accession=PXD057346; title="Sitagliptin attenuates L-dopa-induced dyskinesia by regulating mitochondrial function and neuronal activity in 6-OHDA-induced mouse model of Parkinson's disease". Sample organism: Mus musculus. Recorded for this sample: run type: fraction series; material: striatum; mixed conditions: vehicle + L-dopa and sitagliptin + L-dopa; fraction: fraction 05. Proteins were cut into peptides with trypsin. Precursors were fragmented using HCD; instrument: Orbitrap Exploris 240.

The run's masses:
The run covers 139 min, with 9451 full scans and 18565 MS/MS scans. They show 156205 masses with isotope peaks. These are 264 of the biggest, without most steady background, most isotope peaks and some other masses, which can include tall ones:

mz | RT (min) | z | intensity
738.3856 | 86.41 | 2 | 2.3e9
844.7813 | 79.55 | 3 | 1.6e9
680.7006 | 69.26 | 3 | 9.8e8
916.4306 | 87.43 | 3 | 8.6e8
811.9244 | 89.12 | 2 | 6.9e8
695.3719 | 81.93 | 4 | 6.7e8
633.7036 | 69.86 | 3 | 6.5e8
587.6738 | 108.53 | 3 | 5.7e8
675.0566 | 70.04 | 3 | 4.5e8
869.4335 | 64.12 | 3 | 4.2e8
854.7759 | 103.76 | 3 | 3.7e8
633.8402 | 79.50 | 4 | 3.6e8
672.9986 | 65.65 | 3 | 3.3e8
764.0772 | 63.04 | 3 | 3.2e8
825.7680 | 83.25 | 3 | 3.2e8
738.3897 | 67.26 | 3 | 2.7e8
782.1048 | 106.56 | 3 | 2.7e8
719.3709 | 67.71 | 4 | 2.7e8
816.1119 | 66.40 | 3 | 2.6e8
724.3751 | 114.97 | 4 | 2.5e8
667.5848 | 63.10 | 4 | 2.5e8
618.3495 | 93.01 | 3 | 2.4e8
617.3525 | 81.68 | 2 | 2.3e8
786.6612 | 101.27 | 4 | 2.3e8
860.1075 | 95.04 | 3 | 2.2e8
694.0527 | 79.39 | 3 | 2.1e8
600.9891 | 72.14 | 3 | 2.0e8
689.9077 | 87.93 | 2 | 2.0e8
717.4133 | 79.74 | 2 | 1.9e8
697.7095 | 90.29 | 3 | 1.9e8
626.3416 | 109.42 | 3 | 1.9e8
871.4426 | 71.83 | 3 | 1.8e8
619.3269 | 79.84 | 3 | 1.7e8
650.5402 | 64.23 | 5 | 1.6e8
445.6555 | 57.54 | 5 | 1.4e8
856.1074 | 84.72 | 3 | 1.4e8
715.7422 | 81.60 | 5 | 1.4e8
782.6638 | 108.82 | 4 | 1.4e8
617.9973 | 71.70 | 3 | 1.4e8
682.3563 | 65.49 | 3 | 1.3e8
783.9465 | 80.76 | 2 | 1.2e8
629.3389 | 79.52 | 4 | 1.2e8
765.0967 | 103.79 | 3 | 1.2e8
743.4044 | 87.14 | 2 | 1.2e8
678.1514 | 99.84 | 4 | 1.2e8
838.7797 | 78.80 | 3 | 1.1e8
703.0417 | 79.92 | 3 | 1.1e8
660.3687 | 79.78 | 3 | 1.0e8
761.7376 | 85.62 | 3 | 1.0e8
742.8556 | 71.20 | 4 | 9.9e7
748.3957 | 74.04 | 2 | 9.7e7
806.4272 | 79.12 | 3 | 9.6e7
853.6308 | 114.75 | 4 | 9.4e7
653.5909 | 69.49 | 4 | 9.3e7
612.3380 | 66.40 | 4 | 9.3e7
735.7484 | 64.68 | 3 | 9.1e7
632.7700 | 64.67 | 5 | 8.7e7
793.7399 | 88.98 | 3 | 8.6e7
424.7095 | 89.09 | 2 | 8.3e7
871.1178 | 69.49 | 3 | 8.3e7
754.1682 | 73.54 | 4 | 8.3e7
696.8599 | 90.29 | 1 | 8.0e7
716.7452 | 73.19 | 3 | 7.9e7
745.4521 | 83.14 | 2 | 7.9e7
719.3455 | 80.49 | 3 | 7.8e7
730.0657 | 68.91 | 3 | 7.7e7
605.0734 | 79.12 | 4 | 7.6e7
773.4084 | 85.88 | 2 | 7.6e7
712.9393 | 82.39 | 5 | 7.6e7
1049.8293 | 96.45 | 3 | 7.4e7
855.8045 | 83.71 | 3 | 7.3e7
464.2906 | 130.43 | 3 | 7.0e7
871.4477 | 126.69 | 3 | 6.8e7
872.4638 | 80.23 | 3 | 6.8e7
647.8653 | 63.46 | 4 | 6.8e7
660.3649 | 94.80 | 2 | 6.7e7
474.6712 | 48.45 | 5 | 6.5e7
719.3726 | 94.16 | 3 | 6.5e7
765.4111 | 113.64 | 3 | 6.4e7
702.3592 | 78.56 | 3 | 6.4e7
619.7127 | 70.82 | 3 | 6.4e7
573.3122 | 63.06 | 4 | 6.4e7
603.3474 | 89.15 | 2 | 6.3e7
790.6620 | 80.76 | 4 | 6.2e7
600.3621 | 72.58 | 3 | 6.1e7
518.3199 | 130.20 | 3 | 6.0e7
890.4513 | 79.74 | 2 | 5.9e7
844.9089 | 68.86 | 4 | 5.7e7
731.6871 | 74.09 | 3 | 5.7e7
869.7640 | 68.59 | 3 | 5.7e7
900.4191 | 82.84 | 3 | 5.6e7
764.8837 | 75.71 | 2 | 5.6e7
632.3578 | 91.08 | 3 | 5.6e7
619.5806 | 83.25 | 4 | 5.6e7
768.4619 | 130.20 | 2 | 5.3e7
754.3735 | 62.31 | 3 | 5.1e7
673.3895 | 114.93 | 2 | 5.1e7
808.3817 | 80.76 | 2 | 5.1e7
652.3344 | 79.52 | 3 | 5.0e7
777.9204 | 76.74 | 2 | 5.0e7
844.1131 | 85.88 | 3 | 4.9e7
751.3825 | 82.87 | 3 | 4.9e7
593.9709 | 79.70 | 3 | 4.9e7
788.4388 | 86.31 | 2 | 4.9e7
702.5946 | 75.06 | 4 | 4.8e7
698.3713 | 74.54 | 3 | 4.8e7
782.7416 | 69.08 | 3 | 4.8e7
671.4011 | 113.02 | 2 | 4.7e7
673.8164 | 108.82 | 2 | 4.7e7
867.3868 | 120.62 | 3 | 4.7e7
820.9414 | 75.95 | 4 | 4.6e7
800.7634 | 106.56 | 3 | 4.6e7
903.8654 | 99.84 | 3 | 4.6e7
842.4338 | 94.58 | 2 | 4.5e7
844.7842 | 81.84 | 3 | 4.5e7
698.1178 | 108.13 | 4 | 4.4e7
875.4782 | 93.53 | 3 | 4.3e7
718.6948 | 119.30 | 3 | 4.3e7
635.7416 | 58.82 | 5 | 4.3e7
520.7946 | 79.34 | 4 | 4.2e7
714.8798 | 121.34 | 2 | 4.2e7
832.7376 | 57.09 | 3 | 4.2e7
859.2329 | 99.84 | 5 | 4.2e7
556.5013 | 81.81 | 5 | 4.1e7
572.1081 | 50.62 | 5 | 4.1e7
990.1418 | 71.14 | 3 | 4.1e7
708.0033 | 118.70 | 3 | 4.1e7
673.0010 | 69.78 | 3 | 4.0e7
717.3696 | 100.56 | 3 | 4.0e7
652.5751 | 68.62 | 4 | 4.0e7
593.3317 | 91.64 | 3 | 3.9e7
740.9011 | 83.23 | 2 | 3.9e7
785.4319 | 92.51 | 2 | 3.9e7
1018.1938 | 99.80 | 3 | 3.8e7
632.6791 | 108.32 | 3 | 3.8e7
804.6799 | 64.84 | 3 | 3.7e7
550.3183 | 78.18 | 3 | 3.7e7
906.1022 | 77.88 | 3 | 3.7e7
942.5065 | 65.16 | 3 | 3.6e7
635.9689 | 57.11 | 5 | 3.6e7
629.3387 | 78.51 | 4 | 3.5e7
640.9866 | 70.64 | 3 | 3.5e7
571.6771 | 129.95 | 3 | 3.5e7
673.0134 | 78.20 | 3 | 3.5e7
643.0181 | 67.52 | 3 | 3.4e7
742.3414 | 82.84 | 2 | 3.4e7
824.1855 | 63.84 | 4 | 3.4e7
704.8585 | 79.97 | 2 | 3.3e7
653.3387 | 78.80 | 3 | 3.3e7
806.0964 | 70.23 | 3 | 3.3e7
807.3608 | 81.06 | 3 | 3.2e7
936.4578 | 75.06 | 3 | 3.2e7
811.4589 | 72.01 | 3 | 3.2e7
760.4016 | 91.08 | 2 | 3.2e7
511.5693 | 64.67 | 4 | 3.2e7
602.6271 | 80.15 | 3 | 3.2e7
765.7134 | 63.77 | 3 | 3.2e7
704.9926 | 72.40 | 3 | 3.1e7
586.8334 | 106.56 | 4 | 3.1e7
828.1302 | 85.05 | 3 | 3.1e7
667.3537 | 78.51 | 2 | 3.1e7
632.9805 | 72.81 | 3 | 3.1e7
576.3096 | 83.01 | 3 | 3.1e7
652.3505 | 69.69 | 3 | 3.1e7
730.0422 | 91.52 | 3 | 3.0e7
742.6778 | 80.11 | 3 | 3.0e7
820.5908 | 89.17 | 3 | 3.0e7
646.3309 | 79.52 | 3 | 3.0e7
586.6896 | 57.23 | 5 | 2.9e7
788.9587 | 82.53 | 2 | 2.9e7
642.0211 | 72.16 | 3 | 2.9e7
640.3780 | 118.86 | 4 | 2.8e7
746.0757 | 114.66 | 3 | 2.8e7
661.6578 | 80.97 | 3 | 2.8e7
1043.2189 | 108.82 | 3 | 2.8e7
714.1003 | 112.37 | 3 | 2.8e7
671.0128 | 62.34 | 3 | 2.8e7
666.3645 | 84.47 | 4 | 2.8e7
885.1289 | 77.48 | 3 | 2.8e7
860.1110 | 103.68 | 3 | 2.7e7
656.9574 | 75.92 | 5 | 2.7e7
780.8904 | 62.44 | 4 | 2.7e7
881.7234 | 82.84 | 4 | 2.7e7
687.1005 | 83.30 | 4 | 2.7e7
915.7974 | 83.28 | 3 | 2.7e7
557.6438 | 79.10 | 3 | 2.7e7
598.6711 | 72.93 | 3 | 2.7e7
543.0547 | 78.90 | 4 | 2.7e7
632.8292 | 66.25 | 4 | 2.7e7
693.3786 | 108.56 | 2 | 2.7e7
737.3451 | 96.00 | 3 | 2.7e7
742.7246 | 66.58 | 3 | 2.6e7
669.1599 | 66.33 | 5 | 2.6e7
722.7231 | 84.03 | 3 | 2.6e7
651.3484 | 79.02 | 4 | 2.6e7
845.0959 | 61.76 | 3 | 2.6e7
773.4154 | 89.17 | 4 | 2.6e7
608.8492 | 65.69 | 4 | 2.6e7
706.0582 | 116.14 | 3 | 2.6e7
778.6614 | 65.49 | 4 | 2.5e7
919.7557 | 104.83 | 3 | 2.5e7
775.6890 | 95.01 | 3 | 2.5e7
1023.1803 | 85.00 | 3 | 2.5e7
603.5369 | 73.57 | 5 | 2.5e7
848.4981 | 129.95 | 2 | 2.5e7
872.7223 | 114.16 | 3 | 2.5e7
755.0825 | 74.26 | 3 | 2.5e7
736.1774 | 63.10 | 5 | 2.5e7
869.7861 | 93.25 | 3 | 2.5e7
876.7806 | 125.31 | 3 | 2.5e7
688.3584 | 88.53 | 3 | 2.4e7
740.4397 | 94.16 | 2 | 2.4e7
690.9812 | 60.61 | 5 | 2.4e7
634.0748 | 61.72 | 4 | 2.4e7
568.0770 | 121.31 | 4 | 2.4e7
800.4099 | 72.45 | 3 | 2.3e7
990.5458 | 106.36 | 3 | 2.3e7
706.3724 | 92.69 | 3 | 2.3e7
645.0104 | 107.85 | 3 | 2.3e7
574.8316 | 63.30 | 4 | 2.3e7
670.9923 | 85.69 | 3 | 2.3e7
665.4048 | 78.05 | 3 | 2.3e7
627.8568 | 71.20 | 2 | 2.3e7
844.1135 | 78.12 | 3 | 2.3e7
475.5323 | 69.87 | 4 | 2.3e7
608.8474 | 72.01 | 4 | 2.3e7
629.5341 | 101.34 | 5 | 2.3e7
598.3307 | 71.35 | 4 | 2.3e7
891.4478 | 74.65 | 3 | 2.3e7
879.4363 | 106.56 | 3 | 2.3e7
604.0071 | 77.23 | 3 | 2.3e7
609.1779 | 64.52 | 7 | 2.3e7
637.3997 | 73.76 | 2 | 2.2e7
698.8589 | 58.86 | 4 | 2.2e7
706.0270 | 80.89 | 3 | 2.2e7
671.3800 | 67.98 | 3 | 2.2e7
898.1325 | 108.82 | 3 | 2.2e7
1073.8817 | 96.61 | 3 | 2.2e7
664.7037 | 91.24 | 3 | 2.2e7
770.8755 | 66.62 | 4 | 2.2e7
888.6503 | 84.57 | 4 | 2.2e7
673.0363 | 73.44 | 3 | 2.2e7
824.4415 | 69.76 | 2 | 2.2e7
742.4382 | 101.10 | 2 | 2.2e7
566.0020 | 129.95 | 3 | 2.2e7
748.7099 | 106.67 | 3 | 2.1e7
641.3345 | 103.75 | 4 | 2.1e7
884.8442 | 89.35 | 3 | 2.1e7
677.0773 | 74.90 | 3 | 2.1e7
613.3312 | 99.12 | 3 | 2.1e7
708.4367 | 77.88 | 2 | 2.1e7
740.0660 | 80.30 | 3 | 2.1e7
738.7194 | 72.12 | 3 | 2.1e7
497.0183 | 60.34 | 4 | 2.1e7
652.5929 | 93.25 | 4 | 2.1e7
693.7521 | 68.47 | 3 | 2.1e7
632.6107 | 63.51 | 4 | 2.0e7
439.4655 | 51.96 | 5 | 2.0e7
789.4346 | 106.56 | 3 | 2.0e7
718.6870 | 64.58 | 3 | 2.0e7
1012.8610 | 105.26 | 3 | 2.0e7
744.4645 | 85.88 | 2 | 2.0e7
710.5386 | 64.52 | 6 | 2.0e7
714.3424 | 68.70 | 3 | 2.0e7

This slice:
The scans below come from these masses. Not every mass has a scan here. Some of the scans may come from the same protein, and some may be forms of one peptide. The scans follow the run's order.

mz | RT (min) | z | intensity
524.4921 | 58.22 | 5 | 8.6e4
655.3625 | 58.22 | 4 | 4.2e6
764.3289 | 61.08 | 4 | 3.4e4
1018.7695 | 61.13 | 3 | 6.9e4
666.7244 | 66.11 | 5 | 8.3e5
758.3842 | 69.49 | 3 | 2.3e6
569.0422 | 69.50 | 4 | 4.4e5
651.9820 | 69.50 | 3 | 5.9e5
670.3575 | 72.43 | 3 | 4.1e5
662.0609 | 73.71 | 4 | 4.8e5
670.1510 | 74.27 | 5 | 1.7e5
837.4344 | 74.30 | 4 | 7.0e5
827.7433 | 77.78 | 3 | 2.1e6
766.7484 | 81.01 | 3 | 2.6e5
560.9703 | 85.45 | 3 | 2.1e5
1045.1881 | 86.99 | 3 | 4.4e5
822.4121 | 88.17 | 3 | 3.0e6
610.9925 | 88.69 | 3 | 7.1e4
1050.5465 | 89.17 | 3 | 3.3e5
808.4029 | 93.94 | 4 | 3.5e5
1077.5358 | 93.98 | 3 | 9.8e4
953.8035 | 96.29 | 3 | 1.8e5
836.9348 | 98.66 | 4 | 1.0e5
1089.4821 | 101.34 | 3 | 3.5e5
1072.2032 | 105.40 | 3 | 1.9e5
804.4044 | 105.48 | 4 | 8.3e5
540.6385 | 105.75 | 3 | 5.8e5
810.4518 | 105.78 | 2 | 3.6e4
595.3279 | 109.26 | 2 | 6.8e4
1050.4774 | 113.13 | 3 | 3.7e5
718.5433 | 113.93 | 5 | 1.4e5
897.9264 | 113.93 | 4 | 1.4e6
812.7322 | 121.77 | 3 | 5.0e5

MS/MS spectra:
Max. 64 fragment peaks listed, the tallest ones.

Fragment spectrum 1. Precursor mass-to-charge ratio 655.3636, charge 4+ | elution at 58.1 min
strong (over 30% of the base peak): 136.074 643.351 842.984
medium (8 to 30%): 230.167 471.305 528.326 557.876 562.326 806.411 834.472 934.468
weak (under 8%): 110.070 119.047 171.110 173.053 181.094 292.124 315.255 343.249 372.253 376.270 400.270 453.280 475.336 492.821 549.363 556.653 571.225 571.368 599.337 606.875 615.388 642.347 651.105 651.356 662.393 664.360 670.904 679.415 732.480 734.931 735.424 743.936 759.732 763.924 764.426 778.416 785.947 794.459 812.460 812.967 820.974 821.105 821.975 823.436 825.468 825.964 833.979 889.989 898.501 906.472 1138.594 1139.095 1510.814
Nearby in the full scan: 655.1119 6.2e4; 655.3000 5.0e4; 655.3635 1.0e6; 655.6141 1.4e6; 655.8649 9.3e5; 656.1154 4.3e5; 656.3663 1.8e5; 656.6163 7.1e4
Likeliest peptide: (tmt)-IGAGDYQPTEQDILRTRVK(tmt)
Probability: 0.99
Alternatives: none
Protein: Guanine nucleotide-binding protein G(o) subunit alpha (Gnao1, P18872)
Assigned peaks:
136.074 → imm(Y)
173.053 → internal GD
230.167 → tag ion
292.124 → internal YQ
315.255 → a1+
343.249 → b1+
372.253 → y7+++
376.270 → y1+
400.270 → b2+
453.280 → y9+++
471.305 → b3+
475.336 → y2+
492.821 → y6-NH3++
528.326 → b4+
549.363 → y7-NH3++
557.876 → y7++
562.326 → y12+++
571.225 → internal PTEQD
606.875 → y8-NH3++
615.388 → y8++
643.351 → b5+
651.105 → p-NH3++++
651.356 → p-NH3++++ 13C
670.904 → y9-NH3++
679.415 → y9++
732.480 → y4+
734.931 → y10-H2O++
735.424 → y10-NH3++
743.936 → y10++
778.416 → a6+
785.947 → y11-NH3++
794.459 → y11++
806.411 → b6+
833.979 → y12-H2O++
834.472 → y12-NH3++
842.984 → y12++
898.501 → y13-NH3++
906.472 → a7+
934.468 → b7+
1138.594 → y18++
1139.095 → y18++ 13C

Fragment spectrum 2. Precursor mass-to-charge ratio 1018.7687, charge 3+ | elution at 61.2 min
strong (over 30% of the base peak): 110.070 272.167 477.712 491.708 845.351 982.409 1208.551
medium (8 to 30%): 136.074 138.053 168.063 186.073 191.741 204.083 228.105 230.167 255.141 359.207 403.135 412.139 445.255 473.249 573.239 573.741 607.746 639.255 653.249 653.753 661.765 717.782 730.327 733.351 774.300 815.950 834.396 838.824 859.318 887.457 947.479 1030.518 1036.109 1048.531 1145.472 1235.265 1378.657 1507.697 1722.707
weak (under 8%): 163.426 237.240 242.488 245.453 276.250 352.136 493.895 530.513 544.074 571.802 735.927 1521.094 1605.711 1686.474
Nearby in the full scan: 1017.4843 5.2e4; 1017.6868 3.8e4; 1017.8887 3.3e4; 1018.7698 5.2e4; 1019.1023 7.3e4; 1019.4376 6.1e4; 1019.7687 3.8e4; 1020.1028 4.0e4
Likeliest peptide: (tmt)-ENPC(cam)DHYC(cam)QNEGIC(cam)TLTAFNEPR
Probability: 0.99
Alternatives: none
Protein: Low density lipoprotein-related protein 1B (Lrp1b, A0A0N4SVE4)
Assigned peaks:
110.070 → imm(H)
136.074 → imm(Y)
230.167 → tag ion
255.141 → y2-NH3+
272.167 → y2+
359.207 → b1+
403.135 → internal C(cam)QN
445.255 → a2+
473.249 → b2+
491.708 → b6++
573.239 → b7++
573.741 → b7++ 13C
653.249 → b8++
653.753 → b8++ 13C
730.327 → b4+
733.351 → y6+
774.300 → b10++
834.396 → y7+
838.824 → b11++
845.351 → b5+
947.479 → y8+
982.409 → b6+
1030.518 → y9-H2O+
1048.531 → y9+
1145.472 → b7+
1208.551 → y10+
1378.657 → y12+
1507.697 → y13+

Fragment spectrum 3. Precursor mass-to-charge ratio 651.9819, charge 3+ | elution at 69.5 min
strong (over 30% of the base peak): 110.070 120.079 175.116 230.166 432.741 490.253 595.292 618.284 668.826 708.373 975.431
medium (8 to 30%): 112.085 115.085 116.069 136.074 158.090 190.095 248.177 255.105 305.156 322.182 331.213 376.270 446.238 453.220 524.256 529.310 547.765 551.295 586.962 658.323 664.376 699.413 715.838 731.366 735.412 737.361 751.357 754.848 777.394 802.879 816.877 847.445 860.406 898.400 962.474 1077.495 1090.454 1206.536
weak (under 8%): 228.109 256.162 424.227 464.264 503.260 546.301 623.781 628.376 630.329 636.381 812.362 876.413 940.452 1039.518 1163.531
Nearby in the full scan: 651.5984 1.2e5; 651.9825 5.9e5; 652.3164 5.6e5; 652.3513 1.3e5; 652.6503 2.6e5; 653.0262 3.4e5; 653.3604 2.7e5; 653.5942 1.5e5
Likeliest peptide: (tmt)-TDGDIEDDRLAAMFR
Probability: 0.99
Alternatives: none
Protein: Acetyl-CoA carboxylase 1 (Acaca, Q5SWU9)
Assigned peaks:
112.085 → imm(R-NH3)
120.079 → imm(F)
158.090 → y1-NH3+
175.116 → y1+
230.166 → tag ion
256.162 → internal LAA
305.156 → y2-NH3+
322.182 → y2+
331.213 → b1+
424.227 → y7-NH3++
432.741 → y7++
446.238 → b2+
453.220 → y3+
490.253 → y8++
503.260 → b3+
524.256 → y4+
547.765 → y9++
595.292 → y5+
618.284 → b4+
623.781 → b9++
668.826 → y11++
708.373 → y6+
715.838 → b11++
731.366 → b5+
751.357 → b12++
754.848 → y13++
812.362 → y14++
816.877 → b13++
847.445 → y7-NH3+
860.406 → b6+
962.474 → y8-NH3+
975.431 → b7+
1077.495 → y9-NH3+
1090.454 → b8+
1206.536 → y10-NH3+

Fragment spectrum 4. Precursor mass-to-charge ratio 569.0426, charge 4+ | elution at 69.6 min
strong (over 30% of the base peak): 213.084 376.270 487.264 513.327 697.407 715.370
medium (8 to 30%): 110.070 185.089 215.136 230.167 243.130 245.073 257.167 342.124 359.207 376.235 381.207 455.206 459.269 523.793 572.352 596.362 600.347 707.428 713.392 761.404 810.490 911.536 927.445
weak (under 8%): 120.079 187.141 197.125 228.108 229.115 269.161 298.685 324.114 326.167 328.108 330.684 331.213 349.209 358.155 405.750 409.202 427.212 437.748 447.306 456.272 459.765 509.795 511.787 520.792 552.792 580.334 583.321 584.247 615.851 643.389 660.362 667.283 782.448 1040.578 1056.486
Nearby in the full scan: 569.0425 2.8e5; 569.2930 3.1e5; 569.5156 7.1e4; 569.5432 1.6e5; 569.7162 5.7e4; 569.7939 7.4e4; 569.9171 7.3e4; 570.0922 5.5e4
Likeliest peptide: (tmt)-EQLDPDELETITM(ox)HK(tmt)
Probability: 0.99
Alternatives: none
Protein: UDP-glucose:glycoprotein glucosyltransferase 1 (Uggt1, Q6P5E4)
Assigned peaks:
110.070 → imm(H)
185.089 → internal DP-CO
187.141 → internal TI-CO
197.125 → internal TI-H2O
213.084 → internal DP
215.136 → internal TI
229.115 → internal LD
230.167 → tag ion
243.130 → internal EL
245.073 → internal DE
257.167 → y2++
298.685 → y3-CH4SO++
324.114 → internal PDE-H2O
326.167 → internal LDP
328.108 → internal DPD
330.684 → y3++
331.213 → a1+
342.124 → internal PDE
349.209 → y4-CH4SO++
358.155 → internal DEL
359.207 → b1+
376.270 → y1+
381.207 → y4++
405.750 → y5-CH4SO++
437.748 → y5++
455.206 → internal PDEL
459.269 → a2+
487.264 → b2+
513.327 → y2+
520.792 → y7-CH4SO++
552.792 → y7++
572.352 → a3+
583.321 → b3-NH3+
584.247 → internal PDELE
596.362 → y3-CH4SO+
600.347 → b3+
660.362 → y3+
697.407 → y4-CH4SO+
715.370 → b4+
761.404 → y4+
810.490 → y5-CH4SO+
911.536 → y6-CH4SO+
927.445 → b6+
1040.578 → y7-CH4SO+
1056.486 → b7+

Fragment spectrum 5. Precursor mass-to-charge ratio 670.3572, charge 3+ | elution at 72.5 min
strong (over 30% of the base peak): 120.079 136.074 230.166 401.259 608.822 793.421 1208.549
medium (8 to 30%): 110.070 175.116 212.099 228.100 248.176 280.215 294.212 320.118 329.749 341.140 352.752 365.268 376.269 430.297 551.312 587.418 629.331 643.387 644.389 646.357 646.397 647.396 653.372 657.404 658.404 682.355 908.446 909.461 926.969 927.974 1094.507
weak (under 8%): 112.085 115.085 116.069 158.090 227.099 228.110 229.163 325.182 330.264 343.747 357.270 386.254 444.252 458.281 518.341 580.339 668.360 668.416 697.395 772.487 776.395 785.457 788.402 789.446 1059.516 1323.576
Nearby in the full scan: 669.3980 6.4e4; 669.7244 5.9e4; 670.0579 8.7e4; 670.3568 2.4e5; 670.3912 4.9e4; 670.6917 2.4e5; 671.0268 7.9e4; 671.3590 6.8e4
Likeliest peptide: (tmt)-K(tmt)VN(deam)NADDFPNLFR
Probability: 0.99
Alternatives: none
Protein: Acetyl-CoA carboxylase 1 (Acaca, Q5SWU9)
Assigned peaks:
112.085 → imm(R-NH3)
120.079 → imm(F)
158.090 → y1-NH3+
175.116 → y1+
212.099 → internal PN
230.166 → tag ion
294.212 → b1++
325.182 → internal PNL
343.747 → b2++
401.259 → b3++
458.281 → b4++
551.312 → b6++
587.418 → b1+
608.822 → b7++
629.331 → y5-NH3+
646.357 → y5+
682.355 → b8++
776.395 → y6-NH3+
793.421 → y6+
908.446 → y7+
909.461 → b12-NH3++
1094.507 → y9+
1208.549 → y10+
1323.576 → y11+

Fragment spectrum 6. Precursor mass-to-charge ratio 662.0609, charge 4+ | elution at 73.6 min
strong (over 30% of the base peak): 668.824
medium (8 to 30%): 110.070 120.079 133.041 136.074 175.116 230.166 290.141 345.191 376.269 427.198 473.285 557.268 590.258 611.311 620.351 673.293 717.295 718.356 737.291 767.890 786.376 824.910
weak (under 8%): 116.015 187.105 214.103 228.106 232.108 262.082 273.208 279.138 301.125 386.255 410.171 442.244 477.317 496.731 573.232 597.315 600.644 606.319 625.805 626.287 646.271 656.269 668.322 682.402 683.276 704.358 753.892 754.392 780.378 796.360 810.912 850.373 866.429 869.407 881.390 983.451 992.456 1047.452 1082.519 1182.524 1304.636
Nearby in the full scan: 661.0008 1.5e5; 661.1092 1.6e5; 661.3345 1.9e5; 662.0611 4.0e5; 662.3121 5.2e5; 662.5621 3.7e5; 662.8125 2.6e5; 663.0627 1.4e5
Likeliest peptide: (tmt)-DPDC(cam)FK(tmt)DVVNM(ox)LM(ox)YHDR
Probability: 0.99
Alternatives: none
Protein: Glycogen phosphorylase, brain form (Pygb, Q8CI94)
Assigned peaks:
110.070 → imm(H)
120.079 → imm(F)
133.041 → imm(C(cam))
136.074 → imm(Y)
175.116 → y1+
214.103 → y3++
230.166 → tag ion
262.082 → internal NM(ox)
290.141 → y2+
301.125 → internal YH
345.191 → b1+
410.171 → y3-NH3+
427.198 → y3+
442.244 → b2+
473.285 → internal K(tmt)D
557.268 → b3+
573.232 → y4-NH3+
590.258 → y4+
611.311 → b6++
620.351 → internal FK(tmt)D
668.824 → b7++
673.293 → y5-CH4SO+
717.295 → b4+
718.356 → b8++
737.291 → y5+
767.890 → b9++
780.378 → internal DC(cam)FK(tmt)
786.376 → y6-CH4SO+
824.910 → b10++
850.373 → y6+
992.456 → internal PDC(cam)FK(tmt)D
1047.452 → y8-CH4SO+

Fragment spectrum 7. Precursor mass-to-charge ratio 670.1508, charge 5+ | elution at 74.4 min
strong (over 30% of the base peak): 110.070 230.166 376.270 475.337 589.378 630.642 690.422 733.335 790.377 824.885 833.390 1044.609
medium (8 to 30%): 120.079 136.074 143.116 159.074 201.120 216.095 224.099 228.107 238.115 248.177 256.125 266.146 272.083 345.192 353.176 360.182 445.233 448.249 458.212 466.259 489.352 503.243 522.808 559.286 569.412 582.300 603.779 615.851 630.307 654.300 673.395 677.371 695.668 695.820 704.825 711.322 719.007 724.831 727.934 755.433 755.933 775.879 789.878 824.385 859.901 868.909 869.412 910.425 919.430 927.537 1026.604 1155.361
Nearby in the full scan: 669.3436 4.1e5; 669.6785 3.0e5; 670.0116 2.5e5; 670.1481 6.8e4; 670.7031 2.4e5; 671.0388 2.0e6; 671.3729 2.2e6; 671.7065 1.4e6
Likeliest peptide: (tmt)-DQGFRGDGGSTTGLSATPPASLPGSLTNVK(tmt)
Probability: 0.99
Alternatives: none
Protein: Serine/threonine-protein kinase B-raf (Braf, P28028)
Assigned peaks:
120.079 → imm(F)
159.074 → internal TG
201.120 → internal LS
216.095 → internal TN
230.166 → tag ion
238.115 → internal PAS-H2O
256.125 → internal PAS
266.146 → internal PPA
345.192 → b1+
353.176 → internal PPAS
376.270 → y1+
466.259 → internal PPASL
475.337 → y2+
503.243 → b7++
522.808 → y8++
589.378 → y3+
603.779 → b10++
654.300 → b11++
673.395 → y4-NH3+
690.422 → y4+
695.820 → b12-H2O++
704.825 → b12++
733.335 → b13++
755.433 → y13++
755.933 → y13++ 13C
789.878 → b14++
790.377 → b14++ 13C
824.385 → b15-H2O++
824.885 → b15-NH3++
833.390 → b15++
859.901 → b16-H2O++
868.909 → b16++
869.412 → b16++ 13C
910.425 → b17-H2O++
919.430 → b17++
1026.604 → y8-H2O+
1044.609 → y8+

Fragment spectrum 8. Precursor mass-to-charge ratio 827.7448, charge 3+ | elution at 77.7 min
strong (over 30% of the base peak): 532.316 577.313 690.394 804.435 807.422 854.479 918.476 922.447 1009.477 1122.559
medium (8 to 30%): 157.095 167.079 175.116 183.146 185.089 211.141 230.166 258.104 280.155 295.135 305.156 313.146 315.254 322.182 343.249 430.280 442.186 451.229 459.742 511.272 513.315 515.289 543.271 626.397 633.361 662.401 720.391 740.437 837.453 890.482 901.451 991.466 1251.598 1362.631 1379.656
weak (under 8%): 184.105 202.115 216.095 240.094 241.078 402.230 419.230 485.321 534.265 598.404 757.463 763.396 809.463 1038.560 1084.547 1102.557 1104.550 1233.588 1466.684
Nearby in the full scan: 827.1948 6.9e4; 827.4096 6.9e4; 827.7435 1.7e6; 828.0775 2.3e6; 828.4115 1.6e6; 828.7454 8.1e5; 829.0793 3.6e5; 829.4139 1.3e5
Likeliest peptide: (tmt)-ISM(ox)INNPSQEISDSSTPIFR
Probability: 0.99
Alternatives: none
Protein: UDP-glucose:glycoprotein glucosyltransferase 1 (Uggt1, Q6P5E4)
Assigned peaks:
157.095 → internal PS-CO
167.079 → internal PS-H2O
175.116 → y1+
183.146 → internal PI-CO
185.089 → internal PS
211.141 → internal PI
216.095 → internal SQ
230.166 → tag ion
240.094 → internal QE-H2O
258.104 → internal QE
295.135 → internal PSQ-H2O
305.156 → y2-NH3+
313.146 → internal PSQ
315.254 → a1+
322.182 → y2+
343.249 → b1+
430.280 → b2+
442.186 → internal PSQE
513.315 → b3-CH4SO+
515.289 → y4-NH3+
532.316 → y4+
577.313 → b3+
626.397 → b4-CH4SO+
633.361 → y5+
662.401 → a4+
690.394 → b4+
720.391 → y6+
740.437 → b5-CH4SO+
804.435 → b5+
807.422 → y7+
854.479 → b6-CH4SO+
890.482 → a6+
901.451 → b6-NH3+
918.476 → b6+
922.447 → y8+
991.466 → y9-H2O+
1009.477 → y9+
1038.560 → b8-CH4SO+
1084.547 → b8-H2O+
1102.557 → b8+
1104.550 → y10-H2O+
1122.559 → y10+
1233.588 → y11-H2O+
1251.598 → y11+
1362.631 → y12-NH3+
1379.656 → y12+
1466.684 → y13+

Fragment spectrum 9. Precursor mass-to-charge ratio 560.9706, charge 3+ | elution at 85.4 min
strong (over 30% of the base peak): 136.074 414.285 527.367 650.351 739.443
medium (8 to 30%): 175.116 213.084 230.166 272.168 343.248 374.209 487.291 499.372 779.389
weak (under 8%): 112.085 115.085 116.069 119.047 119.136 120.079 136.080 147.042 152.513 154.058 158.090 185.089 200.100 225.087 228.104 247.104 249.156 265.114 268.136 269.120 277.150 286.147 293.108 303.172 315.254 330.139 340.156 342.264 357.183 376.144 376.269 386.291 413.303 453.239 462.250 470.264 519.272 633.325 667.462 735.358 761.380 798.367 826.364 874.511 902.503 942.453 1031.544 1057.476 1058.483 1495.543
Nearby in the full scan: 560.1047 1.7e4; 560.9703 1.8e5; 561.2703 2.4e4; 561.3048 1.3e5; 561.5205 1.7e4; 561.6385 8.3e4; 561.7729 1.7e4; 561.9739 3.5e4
Likeliest peptide: (tmt)-LALPDYEYLAQR
Probability: 0.99
Alternatives: none
Protein: Centriolar satellite-associated tubulin polyglutamylase complex regulator 1 (Cstpp1, Q8BHR8)
Assigned peaks:
112.085 → imm(R-NH3)
136.074 → imm(Y)
158.090 → y1-NH3+
175.116 → y1+
185.089 → internal PD-CO
200.100 → internal AQ
213.084 → internal PD
230.166 → tag ion
249.156 → internal YL-CO
265.114 → internal YE-CO
277.150 → internal YL
286.147 → y2-NH3+
293.108 → internal YE
303.172 → y2+
315.254 → a1+
343.248 → b1+
357.183 → y3-NH3+
374.209 → y3+
376.144 → internal PDY
386.291 → a2+
414.285 → b2+
470.264 → y4-NH3+
487.291 → y4+
499.372 → a3+
527.367 → b3+
633.325 → y5-NH3+
650.351 → y5+
739.443 → b5+
761.380 → y6-H2O+
779.389 → y6+
874.511 → a6+
902.503 → b6+
942.453 → y7+
1031.544 → b7+
1057.476 → y8+
1058.483 → y8+ 13C

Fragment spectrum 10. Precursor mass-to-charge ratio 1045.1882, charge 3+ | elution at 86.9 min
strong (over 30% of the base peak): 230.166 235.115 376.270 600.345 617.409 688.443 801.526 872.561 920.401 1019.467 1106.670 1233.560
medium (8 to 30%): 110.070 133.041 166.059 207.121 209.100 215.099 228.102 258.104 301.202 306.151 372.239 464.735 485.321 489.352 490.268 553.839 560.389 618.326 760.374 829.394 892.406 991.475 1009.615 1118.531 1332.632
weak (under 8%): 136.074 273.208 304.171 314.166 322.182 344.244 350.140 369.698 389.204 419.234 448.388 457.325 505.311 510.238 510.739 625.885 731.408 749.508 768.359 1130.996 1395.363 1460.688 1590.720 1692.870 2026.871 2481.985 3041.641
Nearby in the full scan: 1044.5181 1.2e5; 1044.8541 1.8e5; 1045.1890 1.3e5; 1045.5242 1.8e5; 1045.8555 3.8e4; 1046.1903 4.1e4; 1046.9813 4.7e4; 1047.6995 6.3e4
Likeliest peptide: (tmt)-AALDC(cam)STSHLDEFYSDPHAVAGALK(tmt)
Probability: 0.90
Alternatives: none
Protein: Rho GTPase-activating protein 17 (Arhgap17, Q3UIA2)
Assigned peaks:
110.070 → imm(H)
133.041 → imm(C(cam))
136.074 → imm(Y)
230.166 → tag ion
273.208 → a1+
301.202 → b1+
306.151 → internal PHA
344.244 → a2+
350.140 → internal DPH
372.239 → b2+
376.270 → y1+
457.325 → a3+
485.321 → b3+
489.352 → y2+
560.389 → y3+
600.345 → b4+
617.409 → y4+
688.443 → y5+
760.374 → b5+
829.394 → b6-H2O+
920.401 → b14++

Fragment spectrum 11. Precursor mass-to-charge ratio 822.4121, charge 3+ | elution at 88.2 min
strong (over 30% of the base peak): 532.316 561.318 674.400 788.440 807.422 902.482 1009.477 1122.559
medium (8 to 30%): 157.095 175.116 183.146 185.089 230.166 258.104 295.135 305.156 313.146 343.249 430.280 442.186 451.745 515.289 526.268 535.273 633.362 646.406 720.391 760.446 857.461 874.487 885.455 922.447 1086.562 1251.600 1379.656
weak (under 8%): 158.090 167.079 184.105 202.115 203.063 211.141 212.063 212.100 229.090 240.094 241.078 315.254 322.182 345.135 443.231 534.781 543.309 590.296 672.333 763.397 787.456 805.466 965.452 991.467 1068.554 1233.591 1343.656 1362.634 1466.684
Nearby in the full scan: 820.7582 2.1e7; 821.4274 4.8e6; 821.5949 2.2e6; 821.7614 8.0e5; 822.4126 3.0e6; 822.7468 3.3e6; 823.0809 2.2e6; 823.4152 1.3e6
Against scan 8, the neutral mass is about 16.00 Da lighter. Shared peaks include scan 8's y6+, y7+, y8+, y9+, y10+, y11+, y12+ and y13+. Moved by the same mass: scan 8's b3+ to 561.318, b4+ to 674.400, b5+ to 788.440, b6+ to 902.482, b8+ to 1086.562.
Likeliest peptide: (tmt)-ISMINNPSQEISDSSTPIFR
Probability: 0.99
Alternatives: none
Protein: UDP-glucose:glycoprotein glucosyltransferase 1 (Uggt1, Q6P5E4)
Assigned peaks:
157.095 → internal PS-CO
158.090 → y1-NH3+
167.079 → internal PS-H2O
175.116 → y1+
183.146 → internal PI-CO
184.105 → internal NP-CO
185.089 → internal PS
203.063 → internal SD
211.141 → internal PI
212.100 → internal NP
229.090 → internal NN
230.166 → tag ion
240.094 → internal QE-H2O
258.104 → internal QE
295.135 → internal PSQ-H2O
305.156 → y2-NH3+
313.146 → internal PSQ
315.254 → a1+
322.182 → y2+
343.249 → b1+
345.135 → internal SQE
430.280 → b2+
442.186 → internal PSQE
515.289 → y4-NH3+
532.316 → y4+
543.309 → b3-H2O+
561.318 → b3+
633.362 → y5+
646.406 → a4+
674.400 → b4+
720.391 → y6+
760.446 → a5+
788.440 → b5+
807.422 → y7+
874.487 → a6+
885.455 → b6-NH3+
902.482 → b6+
922.447 → y8+
991.467 → y9-H2O+
1009.477 → y9+
1068.554 → b8-H2O+
1086.562 → b8+
1122.559 → y10+
1233.591 → y11-H2O+
1251.600 → y11+
1343.656 → b10+
1362.634 → y12-NH3+
1379.656 → y12+
1466.684 → y13+

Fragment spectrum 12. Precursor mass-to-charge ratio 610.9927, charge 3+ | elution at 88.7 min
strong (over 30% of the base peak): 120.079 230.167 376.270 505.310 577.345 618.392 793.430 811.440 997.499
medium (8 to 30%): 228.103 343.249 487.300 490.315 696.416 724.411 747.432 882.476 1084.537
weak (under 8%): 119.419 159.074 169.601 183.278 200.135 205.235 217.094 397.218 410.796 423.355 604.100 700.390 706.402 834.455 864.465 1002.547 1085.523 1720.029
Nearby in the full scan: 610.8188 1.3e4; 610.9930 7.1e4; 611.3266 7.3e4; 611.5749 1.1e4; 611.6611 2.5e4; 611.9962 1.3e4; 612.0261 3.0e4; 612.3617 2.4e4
Likeliest peptide: (tmt)-IFSFSADSELEK(tmt)
Probability: 0.99
Alternatives: none
Protein: Arf-GAP with Rho-GAP domain, ANK repeat and PH domain-containing protein 1 (Arap1, Q4LDD4)
Assigned peaks:
120.079 → imm(F)
159.074 → internal SA
230.167 → tag ion
343.249 → b1+
376.270 → y1+
487.300 → y2-H2O+
490.315 → b2+
505.310 → y2+
577.345 → b3+
618.392 → y3+
696.416 → a4+
706.402 → b4-H2O+
724.411 → b4+
747.432 → y4+
793.430 → b5-H2O+
811.440 → b5+
834.455 → y5+
864.465 → b6-H2O+
882.476 → b6+
997.499 → b7+
1084.537 → b8+

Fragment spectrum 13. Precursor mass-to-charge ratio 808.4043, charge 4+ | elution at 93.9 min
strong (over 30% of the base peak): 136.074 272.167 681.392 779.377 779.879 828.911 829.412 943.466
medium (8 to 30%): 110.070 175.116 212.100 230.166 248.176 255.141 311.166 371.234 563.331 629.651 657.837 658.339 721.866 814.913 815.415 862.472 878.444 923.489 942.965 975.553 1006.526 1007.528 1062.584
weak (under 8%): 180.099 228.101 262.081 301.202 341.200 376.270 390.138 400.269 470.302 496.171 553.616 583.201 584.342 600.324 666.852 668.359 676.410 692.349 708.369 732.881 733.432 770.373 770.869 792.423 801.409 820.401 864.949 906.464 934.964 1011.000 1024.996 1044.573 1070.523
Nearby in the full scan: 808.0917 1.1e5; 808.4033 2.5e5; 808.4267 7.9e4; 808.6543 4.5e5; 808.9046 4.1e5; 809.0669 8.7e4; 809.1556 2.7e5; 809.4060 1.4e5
Likeliest peptide: (tmt)-AVYLGELSHDQDVVEYIM(ox)NQPNVVPR
Probability: 0.99
Alternatives: none
Protein: UDP-glucose:glycoprotein glucosyltransferase 1 (Uggt1, Q6P5E4)
Assigned peaks:
110.070 → imm(H)
136.074 → imm(Y)
175.116 → y1+
212.100 → internal PN
230.166 → tag ion
255.141 → y2-NH3+
262.081 → internal M(ox)N
272.167 → y2+
301.202 → b1+
311.166 → internal PNV
341.200 → y6++
371.234 → y3+
390.138 → internal M(ox)NQ
400.269 → b2+
470.302 → y4+
496.171 → internal HDQD
563.331 → b3+
584.342 → y5+
600.324 → b9++
657.837 → b10++
658.339 → b10++ 13C
676.410 → b4+
681.392 → y6+
721.866 → b11++
733.432 → b5+
770.373 → b12-H2O++
770.869 → b12-NH3++
779.377 → b12++
779.879 → b12++ 13C
792.423 → y7-NH3+
820.401 → b13-NH3++
828.911 → b13++
829.412 → b13++ 13C
862.472 → b6+
878.444 → b14++
906.464 → y8-NH3+
923.489 → y8+
942.965 → b15++
943.466 → b15++ 13C
975.553 → b7+
1006.526 → y9-CH4SO+
1007.528 → y9-CH4SO+ 13C
1044.573 → b8-H2O+
1062.584 → b8+
1070.523 → y9+

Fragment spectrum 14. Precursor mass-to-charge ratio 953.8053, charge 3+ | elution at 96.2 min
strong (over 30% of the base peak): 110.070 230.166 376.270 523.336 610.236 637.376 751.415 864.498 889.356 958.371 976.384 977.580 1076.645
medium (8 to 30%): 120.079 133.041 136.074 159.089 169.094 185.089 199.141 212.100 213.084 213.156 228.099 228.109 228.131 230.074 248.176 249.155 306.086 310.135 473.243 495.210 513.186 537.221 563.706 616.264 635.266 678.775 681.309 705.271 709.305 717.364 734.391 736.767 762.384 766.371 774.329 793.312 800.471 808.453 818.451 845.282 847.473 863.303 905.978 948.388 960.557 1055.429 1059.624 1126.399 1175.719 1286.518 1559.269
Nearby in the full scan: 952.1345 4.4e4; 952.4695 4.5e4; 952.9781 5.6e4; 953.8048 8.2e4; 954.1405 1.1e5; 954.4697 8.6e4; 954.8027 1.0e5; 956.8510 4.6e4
Likeliest peptide: IYSHDGTDSPPDANDVVVILNNFK(tmt)
Probability: 0.99
Alternatives: none
Protein: UDP-glucose:glycoprotein glucosyltransferase 1 (Uggt1, Q6P5E4)
Assigned peaks:
110.070 → imm(H)
120.079 → imm(F)
136.074 → imm(Y)
185.089 → internal SP
199.141 → internal VV
213.084 → internal PD
213.156 → internal VI
228.131 → internal LN
230.074 → internal ND
230.166 → tag ion
249.155 → a2+
310.135 → internal PPD
376.270 → y1+
495.210 → internal PPDAN
513.186 → internal PDAND
523.336 → y2+
537.221 → b10++
610.236 → internal PPDAND
616.264 → b5+
637.376 → y3+
678.775 → b13++
734.391 → y4-NH3+
751.415 → y4+
774.329 → b7+
793.312 → b15++
847.473 → y5-NH3+
864.498 → y5+
889.356 → b8+
948.388 → a9+
958.371 → b9-H2O+
960.557 → y6-NH3+
976.384 → b9+
977.580 → y6+
1055.429 → b10-H2O+
1059.624 → y7-NH3+
1076.645 → y7+
1175.719 → y8+

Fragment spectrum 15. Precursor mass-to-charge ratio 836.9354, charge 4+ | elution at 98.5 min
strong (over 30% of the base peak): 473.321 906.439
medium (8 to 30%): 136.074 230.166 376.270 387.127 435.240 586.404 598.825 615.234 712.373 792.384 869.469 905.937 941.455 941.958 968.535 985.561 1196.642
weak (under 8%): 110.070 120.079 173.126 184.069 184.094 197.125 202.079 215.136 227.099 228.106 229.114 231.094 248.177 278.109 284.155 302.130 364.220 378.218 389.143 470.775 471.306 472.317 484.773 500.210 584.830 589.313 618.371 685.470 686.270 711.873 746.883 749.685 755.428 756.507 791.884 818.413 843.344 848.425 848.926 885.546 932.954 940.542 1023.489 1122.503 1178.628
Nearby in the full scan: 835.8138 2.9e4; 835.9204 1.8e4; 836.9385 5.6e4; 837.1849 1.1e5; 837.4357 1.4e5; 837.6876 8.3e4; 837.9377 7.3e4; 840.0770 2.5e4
Likeliest peptide: (tmt)-IQFHNVK(succ)PEC(cam)LDAYNSLTEAVLPK(tmt)
Probability: 0.90
Alternatives: none
Protein: Protein NipSnap homolog 1 (Nipsnap1, O55125)
Assigned peaks:
110.070 → imm(H)
120.079 → imm(F)
136.074 → imm(Y)
184.069 → internal NS-H2O
197.125 → internal LT-H2O
202.079 → internal NS
215.136 → internal LT
227.099 → internal PE
229.114 → internal LD
230.166 → tag ion
231.094 → internal TE
278.109 → internal YN
302.130 → internal TEA
376.270 → y1+
378.218 → b4++
387.127 → internal PEC(cam)
389.143 → internal C(cam)LD
435.240 → b5++
471.306 → b2+
473.321 → y2+
484.773 → b6++
500.210 → internal PEC(cam)L
586.404 → y3+
598.825 → b7++
615.234 → internal K(succ)PEC(cam)
618.371 → b3+
685.470 → y4+
686.270 → internal PEC(cam)LDA
711.873 → b9++
712.373 → b9++ 13C
755.428 → b4+
756.507 → y5+
791.884 → b10++
792.384 → b10++ 13C
848.425 → b11++
848.926 → b11++ 13C
869.469 → b5+
885.546 → y6+
905.937 → b12++
906.439 → b12++ 13C
940.542 → a6+
941.455 → b13++
968.535 → b6+
1178.628 → b7-H2O+
1196.642 → b7+

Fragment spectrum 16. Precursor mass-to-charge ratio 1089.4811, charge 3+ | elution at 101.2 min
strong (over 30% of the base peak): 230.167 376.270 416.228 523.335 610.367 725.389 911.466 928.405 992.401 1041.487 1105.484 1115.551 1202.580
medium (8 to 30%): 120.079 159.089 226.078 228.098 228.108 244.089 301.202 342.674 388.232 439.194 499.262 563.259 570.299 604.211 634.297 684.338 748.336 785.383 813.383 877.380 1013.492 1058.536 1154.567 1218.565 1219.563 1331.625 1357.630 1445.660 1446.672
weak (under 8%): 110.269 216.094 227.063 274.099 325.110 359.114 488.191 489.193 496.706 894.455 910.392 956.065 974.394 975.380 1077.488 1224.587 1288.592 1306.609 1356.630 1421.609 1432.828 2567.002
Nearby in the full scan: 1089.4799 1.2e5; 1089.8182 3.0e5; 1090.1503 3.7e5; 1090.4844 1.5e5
Likeliest peptide: (tmt)-ADM(ox)ANEDLLSDGTNENESGFWDSFK(tmt)
Probability: 0.99
Alternatives: none
Protein: UDP-glucose:glycoprotein glucosyltransferase 1 (Uggt1, Q6P5E4)
Assigned peaks:
120.079 → imm(F)
159.089 → imm(W)
216.094 → internal TN
226.078 → internal NE-H2O
230.167 → tag ion
244.089 → internal NE
274.099 → internal DGT
301.202 → b1+
359.114 → internal NED
376.270 → y1+
388.232 → a2+
416.228 → b2+
499.262 → b3-CH4SO+
523.335 → y2+
563.259 → b3+
570.299 → b4-CH4SO+
610.367 → y3+
634.297 → b4+
684.338 → b5-CH4SO+
725.389 → y4+
748.336 → b5+
813.383 → b6-CH4SO+
877.380 → b6+
911.466 → y5+
928.405 → b7-CH4SO+
974.394 → b7-H2O+
975.380 → b7-NH3+
992.401 → b7+
1041.487 → b8-CH4SO+
1058.536 → y6+
1077.488 → a8+
1105.484 → b8+
1115.551 → y7+
1154.567 → b9-CH4SO+
1202.580 → y8+
1218.565 → b9+
1219.563 → b9+ 13C
1331.625 → y9+
1356.630 → b11-CH4SO+
1357.630 → b11-CH4SO+ 13C
1445.660 → y10+
1446.672 → y10+ 13C

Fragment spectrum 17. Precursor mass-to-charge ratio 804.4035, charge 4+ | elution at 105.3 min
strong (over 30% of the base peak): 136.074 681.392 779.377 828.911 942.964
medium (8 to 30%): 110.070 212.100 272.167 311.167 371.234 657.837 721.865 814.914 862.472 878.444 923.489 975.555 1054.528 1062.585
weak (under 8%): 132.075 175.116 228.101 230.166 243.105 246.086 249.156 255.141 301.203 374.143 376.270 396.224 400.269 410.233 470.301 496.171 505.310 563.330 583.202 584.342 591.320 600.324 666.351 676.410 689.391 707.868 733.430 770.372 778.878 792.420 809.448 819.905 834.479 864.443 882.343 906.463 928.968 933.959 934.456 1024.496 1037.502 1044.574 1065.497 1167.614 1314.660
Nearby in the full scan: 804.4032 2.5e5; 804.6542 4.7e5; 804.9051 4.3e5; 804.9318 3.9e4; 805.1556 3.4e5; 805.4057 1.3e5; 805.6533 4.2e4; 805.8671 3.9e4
Compared with scan 13, the neutral mass is about 16.00 Da lighter. Recurring here: scan 13's b15++, y1+, y2+, y3+, y4+, y5+, y6+ and y8+. Moved by the same mass: scan 13's y9+ to 1054.528.
Likeliest peptide: (tmt)-AVYLGELSHDQDVVEYIMNQPNVVPR
Probability: 0.99
Alternatives: none
Protein: UDP-glucose:glycoprotein glucosyltransferase 1 (Uggt1, Q6P5E4)
Assigned peaks:
110.070 → imm(H)
136.074 → imm(Y)
175.116 → y1+
212.100 → internal PN
230.166 → tag ion
243.105 → internal NQ
246.086 → internal MN
255.141 → y2-NH3+
272.167 → y2+
301.203 → b1+
311.167 → internal PNV
371.234 → y3+
374.143 → internal MNQ
400.269 → b2+
410.233 → internal PNVV
470.301 → y4+
496.171 → internal HDQD
563.330 → b3+
584.342 → y5+
591.320 → b9-H2O++
600.324 → b9++
657.837 → b10++
676.410 → b4+
681.392 → y6+
721.865 → b11++
733.430 → b5+
770.372 → b12-H2O++
779.377 → b12++
792.420 → y7-NH3+
809.448 → y7+
819.905 → b13-H2O++
828.911 → b13++
834.479 → a6+
862.472 → b6+
878.444 → b14++
906.463 → y8-NH3+
923.489 → y8+
933.959 → b15-H2O++
934.456 → b15-NH3++
942.964 → b15++
975.555 → b7+
1024.496 → b16++
1037.502 → y9-NH3+
1044.574 → b8-H2O+
1054.528 → y9+
1062.585 → b8+
1167.614 → y10+
1314.660 → b10+

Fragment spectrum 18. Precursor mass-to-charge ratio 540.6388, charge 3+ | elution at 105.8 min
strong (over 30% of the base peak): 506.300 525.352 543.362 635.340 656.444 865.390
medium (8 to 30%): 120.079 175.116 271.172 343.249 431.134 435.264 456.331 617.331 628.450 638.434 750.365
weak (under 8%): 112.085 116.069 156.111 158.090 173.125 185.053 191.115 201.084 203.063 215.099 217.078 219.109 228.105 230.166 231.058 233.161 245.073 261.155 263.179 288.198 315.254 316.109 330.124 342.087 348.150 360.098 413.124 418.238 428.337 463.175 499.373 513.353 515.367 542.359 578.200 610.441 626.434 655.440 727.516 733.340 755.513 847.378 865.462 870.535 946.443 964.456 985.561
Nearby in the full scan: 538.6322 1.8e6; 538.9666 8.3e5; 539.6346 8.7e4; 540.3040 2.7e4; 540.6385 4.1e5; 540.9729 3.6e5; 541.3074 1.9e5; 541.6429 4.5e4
Likeliest peptide: (tmt)-LLSLVDDEAFIR
Probability: 0.99
Alternatives: none
Protein: Glycogen phosphorylase, brain form (Pygb, Q8CI94)
Assigned peaks:
112.085 → imm(R-NH3)
120.079 → imm(F)
158.090 → y1-NH3+
175.116 → y1+
191.115 → internal AF-CO
201.084 → internal EA
203.063 → internal DD-CO
215.099 → internal VD
217.078 → internal DE-CO
219.109 → internal AF
230.166 → tag ion
231.058 → internal DD
233.161 → internal FI-CO
245.073 → internal DE
261.155 → internal FI
271.172 → y2-NH3+
288.198 → y2+
315.254 → a1+
316.109 → internal DEA
330.124 → internal VDD
342.087 → internal DDE-H2O
343.249 → b1+
348.150 → internal EAF
360.098 → internal DDE
418.238 → y3-NH3+
428.337 → a2+
431.134 → internal DDEA
435.264 → y3+
456.331 → b2+
463.175 → internal DEAF
506.300 → y4+
515.367 → a3+
525.352 → b3-H2O+
543.362 → b3+
617.331 → y5-H2O+
628.450 → a4+
635.340 → y5+
638.434 → b4-H2O+
656.444 → b4+
727.516 → a5+
733.340 → y6-NH3+
750.365 → y6+
755.513 → b5+
847.378 → y7-H2O+
865.390 → y7+
870.535 → b6+
946.443 → y8-H2O+
964.456 → y8+
985.561 → b7+

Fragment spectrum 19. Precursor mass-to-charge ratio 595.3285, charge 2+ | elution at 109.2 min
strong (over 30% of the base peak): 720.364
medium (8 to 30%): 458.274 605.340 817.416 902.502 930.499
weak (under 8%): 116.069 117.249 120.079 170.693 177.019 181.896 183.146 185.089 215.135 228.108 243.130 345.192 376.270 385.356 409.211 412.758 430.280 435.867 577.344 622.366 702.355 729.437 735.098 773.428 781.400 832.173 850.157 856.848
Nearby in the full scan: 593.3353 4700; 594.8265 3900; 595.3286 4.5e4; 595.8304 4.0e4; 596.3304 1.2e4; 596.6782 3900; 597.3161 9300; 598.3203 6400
Likeliest peptide: (tmt)-DLFDPIIQ
Probability: 0.98
Alternatives: none
Protein: Creatine kinase M-type (Ckm, P07310)
Assigned peaks:
120.079 → imm(F)
243.130 → y2-NH3+
345.192 → b1+
430.280 → a2+
458.274 → b2+
577.344 → a3+
605.340 → b3+
702.355 → b4-H2O+
720.364 → b4+
817.416 → b5+
902.502 → a6+
930.499 → b6+

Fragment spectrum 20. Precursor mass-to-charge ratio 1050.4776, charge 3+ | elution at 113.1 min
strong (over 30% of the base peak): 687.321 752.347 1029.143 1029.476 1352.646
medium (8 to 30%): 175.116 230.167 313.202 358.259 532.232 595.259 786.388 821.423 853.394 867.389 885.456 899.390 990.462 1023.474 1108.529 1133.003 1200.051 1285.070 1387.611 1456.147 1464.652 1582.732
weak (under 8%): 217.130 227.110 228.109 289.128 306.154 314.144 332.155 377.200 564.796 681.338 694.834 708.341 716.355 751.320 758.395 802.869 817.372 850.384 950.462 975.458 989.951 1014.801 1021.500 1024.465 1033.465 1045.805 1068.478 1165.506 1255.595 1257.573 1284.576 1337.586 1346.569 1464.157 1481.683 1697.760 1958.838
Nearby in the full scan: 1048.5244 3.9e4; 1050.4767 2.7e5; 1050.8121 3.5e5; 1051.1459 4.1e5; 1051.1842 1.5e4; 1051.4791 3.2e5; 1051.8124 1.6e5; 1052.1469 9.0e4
Likeliest peptide: (tmt)-M(ox)VC(cam)DVVSRMEDTEPFSAELLSAMMR
Probability: 0.99
Alternatives: none
Protein: Guanine nucleotide-binding protein G(o) subunit alpha (Gnao1, P18872)
Assigned peaks:
175.116 → y1+
230.167 → tag ion
289.128 → y2-NH3+
306.154 → y2+
314.144 → internal PFS-H2O
332.155 → internal PFS
377.200 → b1+
532.232 → internal PFSAE
595.259 → y5+
687.321 → b4-CH4SO+
708.341 → y6+
751.320 → b4+
786.388 → b5-CH4SO+
821.423 → y7+
850.384 → b5+
885.456 → b6-CH4SO+
899.390 → b13++
950.462 → y8+
1021.500 → y9+
1029.143 → p-CH4SO+++
1029.476 → p-CH4SO+++ 13C
1108.529 → y10+
1200.051 → y21++
1255.595 → y11+
1257.573 → y22++
1337.586 → y23++
1352.646 → y12+
1464.652 → y13-NH3+
1481.683 → y13+
1582.732 → y14+
1697.760 → y15+

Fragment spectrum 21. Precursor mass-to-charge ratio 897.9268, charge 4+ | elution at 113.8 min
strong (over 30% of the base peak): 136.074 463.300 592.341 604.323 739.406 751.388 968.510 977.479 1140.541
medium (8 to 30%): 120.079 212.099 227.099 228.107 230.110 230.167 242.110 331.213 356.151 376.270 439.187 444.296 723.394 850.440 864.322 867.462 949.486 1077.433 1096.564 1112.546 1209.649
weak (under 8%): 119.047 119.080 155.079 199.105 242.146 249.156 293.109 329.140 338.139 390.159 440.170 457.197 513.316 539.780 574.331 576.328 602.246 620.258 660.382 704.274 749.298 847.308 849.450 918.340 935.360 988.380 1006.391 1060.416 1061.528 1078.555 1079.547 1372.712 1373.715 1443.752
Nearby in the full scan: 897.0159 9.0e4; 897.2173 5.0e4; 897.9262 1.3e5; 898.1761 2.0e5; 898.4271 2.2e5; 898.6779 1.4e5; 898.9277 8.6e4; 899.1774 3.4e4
Likeliest peptide: (tmt)-TIC(cam)FPEYPGSNTYEDAAAYIQTQFESK(tmt)
Probability: 0.99
Alternatives: none
Protein: Guanine nucleotide-binding protein G(o) subunit alpha (Gnao1, P18872)
Assigned peaks:
120.079 → imm(F)
136.074 → imm(Y)
155.079 → internal PG
199.105 → internal PE-CO
212.099 → internal QT-H2O
227.099 → internal PE
230.110 → internal QT
230.167 → tag ion
242.110 → internal PGS
242.146 → internal IQ
293.109 → internal EY
329.140 → internal DAAA
331.213 → b1+
356.151 → internal PGSN
376.270 → y1+
390.159 → internal PEY
444.296 → b2+
457.197 → internal PGSNT
463.300 → y2+
539.780 → y7-H2O++
574.331 → y3-H2O+
576.328 → a3+
592.341 → y3+
604.323 → b3+
620.258 → internal PGSNTY
723.394 → a4+
739.406 → y4+
751.388 → b4+
849.450 → y5-H2O+
850.440 → y5-NH3+
867.462 → y5+
949.486 → a6+
968.510 → y6+
977.479 → b6+
1078.555 → y7-H2O+
1079.547 → y7-NH3+
1096.564 → y7+
1112.546 → a7+
1140.541 → b7+
1209.649 → y8+
1372.712 → y9+
1373.715 → y9+ 13C
1443.752 → y10+

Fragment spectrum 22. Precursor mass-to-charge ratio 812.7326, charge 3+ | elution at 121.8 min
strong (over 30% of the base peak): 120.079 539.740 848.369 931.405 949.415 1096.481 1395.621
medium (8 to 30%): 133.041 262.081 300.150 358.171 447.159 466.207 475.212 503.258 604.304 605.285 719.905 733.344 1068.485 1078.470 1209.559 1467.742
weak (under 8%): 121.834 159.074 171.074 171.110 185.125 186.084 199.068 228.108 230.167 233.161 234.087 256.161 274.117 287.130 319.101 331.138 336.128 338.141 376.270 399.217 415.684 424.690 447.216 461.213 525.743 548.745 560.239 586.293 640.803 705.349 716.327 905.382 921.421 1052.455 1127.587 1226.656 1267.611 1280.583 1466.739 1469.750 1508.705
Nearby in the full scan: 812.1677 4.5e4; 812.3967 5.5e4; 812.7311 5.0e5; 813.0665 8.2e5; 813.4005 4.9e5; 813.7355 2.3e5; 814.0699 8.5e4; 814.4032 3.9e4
Likeliest peptide: not identified

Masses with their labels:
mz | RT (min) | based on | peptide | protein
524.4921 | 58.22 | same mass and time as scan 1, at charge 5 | (tmt)-IGAGDYQPTEQDILRTRVK(tmt) | Gnao1
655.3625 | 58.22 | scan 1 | (tmt)-IGAGDYQPTEQDILRTRVK(tmt) | Gnao1
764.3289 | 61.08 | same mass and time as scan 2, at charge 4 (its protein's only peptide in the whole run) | (tmt)-ENPC(cam)DHYC(cam)QNEGIC(cam)TLTAFNEPR | Lrp1b (rests on one peptide)
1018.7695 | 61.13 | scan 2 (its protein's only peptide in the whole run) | (tmt)-ENPC(cam)DHYC(cam)QNEGIC(cam)TLTAFNEPR | Lrp1b (rests on one peptide)
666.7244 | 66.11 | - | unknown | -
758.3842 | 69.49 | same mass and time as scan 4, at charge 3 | (tmt)-EQLDPDELETITM(ox)HK(tmt) | Uggt1
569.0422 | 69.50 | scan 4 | (tmt)-EQLDPDELETITM(ox)HK(tmt) | Uggt1
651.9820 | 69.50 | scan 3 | (tmt)-TDGDIEDDRLAAMFR | Acaca
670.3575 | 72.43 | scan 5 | (tmt)-K(tmt)VN(deam)NADDFPNLFR | Acaca
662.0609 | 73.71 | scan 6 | (tmt)-DPDC(cam)FK(tmt)DVVNM(ox)LM(ox)YHDR | Pygb
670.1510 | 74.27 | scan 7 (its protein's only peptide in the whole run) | (tmt)-DQGFRGDGGSTTGLSATPPASLPGSLTNVK(tmt) | Braf (rests on one peptide)
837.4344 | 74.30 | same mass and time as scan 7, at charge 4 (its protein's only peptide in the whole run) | (tmt)-DQGFRGDGGSTTGLSATPPASLPGSLTNVK(tmt) | Braf (rests on one peptide)
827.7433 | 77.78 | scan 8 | (tmt)-ISM(ox)INNPSQEISDSSTPIFR | Uggt1
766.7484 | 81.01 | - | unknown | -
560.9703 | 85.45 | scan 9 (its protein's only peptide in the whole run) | (tmt)-LALPDYEYLAQR | Cstpp1 (rests on one peptide)
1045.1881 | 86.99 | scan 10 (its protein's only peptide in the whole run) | (tmt)-AALDC(cam)STSHLDEFYSDPHAVAGALK(tmt) | Arhgap17 (rests on one peptide)
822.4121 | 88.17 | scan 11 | (tmt)-ISMINNPSQEISDSSTPIFR | Uggt1
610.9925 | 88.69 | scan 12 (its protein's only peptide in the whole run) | (tmt)-IFSFSADSELEK(tmt) | Arap1 (rests on one peptide)
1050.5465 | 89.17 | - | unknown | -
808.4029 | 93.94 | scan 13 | (tmt)-AVYLGELSHDQDVVEYIM(ox)NQPNVVPR | Uggt1
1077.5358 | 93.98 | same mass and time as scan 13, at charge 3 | (tmt)-AVYLGELSHDQDVVEYIM(ox)NQPNVVPR | Uggt1
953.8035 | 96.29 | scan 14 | IYSHDGTDSPPDANDVVVILNNFK(tmt) | Uggt1
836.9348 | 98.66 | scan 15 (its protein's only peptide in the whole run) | (tmt)-IQFHNVK(succ)PEC(cam)LDAYNSLTEAVLPK(tmt) | Nipsnap1 (rests on one peptide)
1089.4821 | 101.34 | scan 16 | (tmt)-ADM(ox)ANEDLLSDGTNENESGFWDSFK(tmt) | Uggt1
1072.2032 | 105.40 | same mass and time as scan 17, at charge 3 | (tmt)-AVYLGELSHDQDVVEYIMNQPNVVPR | Uggt1
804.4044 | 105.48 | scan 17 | (tmt)-AVYLGELSHDQDVVEYIMNQPNVVPR | Uggt1
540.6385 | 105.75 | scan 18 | (tmt)-LLSLVDDEAFIR | Pygb
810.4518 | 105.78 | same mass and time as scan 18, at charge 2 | (tmt)-LLSLVDDEAFIR | Pygb
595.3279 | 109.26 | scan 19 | (tmt)-DLFDPIIQ | Ckm
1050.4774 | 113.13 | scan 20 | (tmt)-M(ox)VC(cam)DVVSRMEDTEPFSAELLSAMMR | Gnao1
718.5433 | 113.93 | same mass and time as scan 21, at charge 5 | (tmt)-TIC(cam)FPEYPGSNTYEDAAAYIQTQFESK(tmt) | Gnao1
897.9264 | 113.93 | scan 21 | (tmt)-TIC(cam)FPEYPGSNTYEDAAAYIQTQFESK(tmt) | Gnao1
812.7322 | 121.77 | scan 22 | unknown | -

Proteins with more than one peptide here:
- Scans 1, 20 and 21: 3 peptides of Guanine nucleotide-binding protein G(o) subunit alpha (Gnao1, P18872). These scans cover residues 106-130, 163-181 and 285-311 of its 354 residues.
- Scans 3 and 5: 2 peptides of Acetyl-CoA carboxylase 1 (Acaca, Q5SWU9). These scans cover residues 322-334 and 1294-1308 of its 2345 residues.
- Scans 4, 8, 11, 13, 14, 16 and 17: 5 peptides of UDP-glucose:glycoprotein glucosyltransferase 1 (Uggt1, Q6P5E4). These scans cover residues 644-658, 669-694, 793-812, 1178-1201 and 1213-1237 of its 1551 residues.
- Scans 6 and 18: 2 peptides of Glycogen phosphorylase, brain form (Pygb, Q8CI94). These scans cover residues 522-533 and 755-771 of its 843 residues.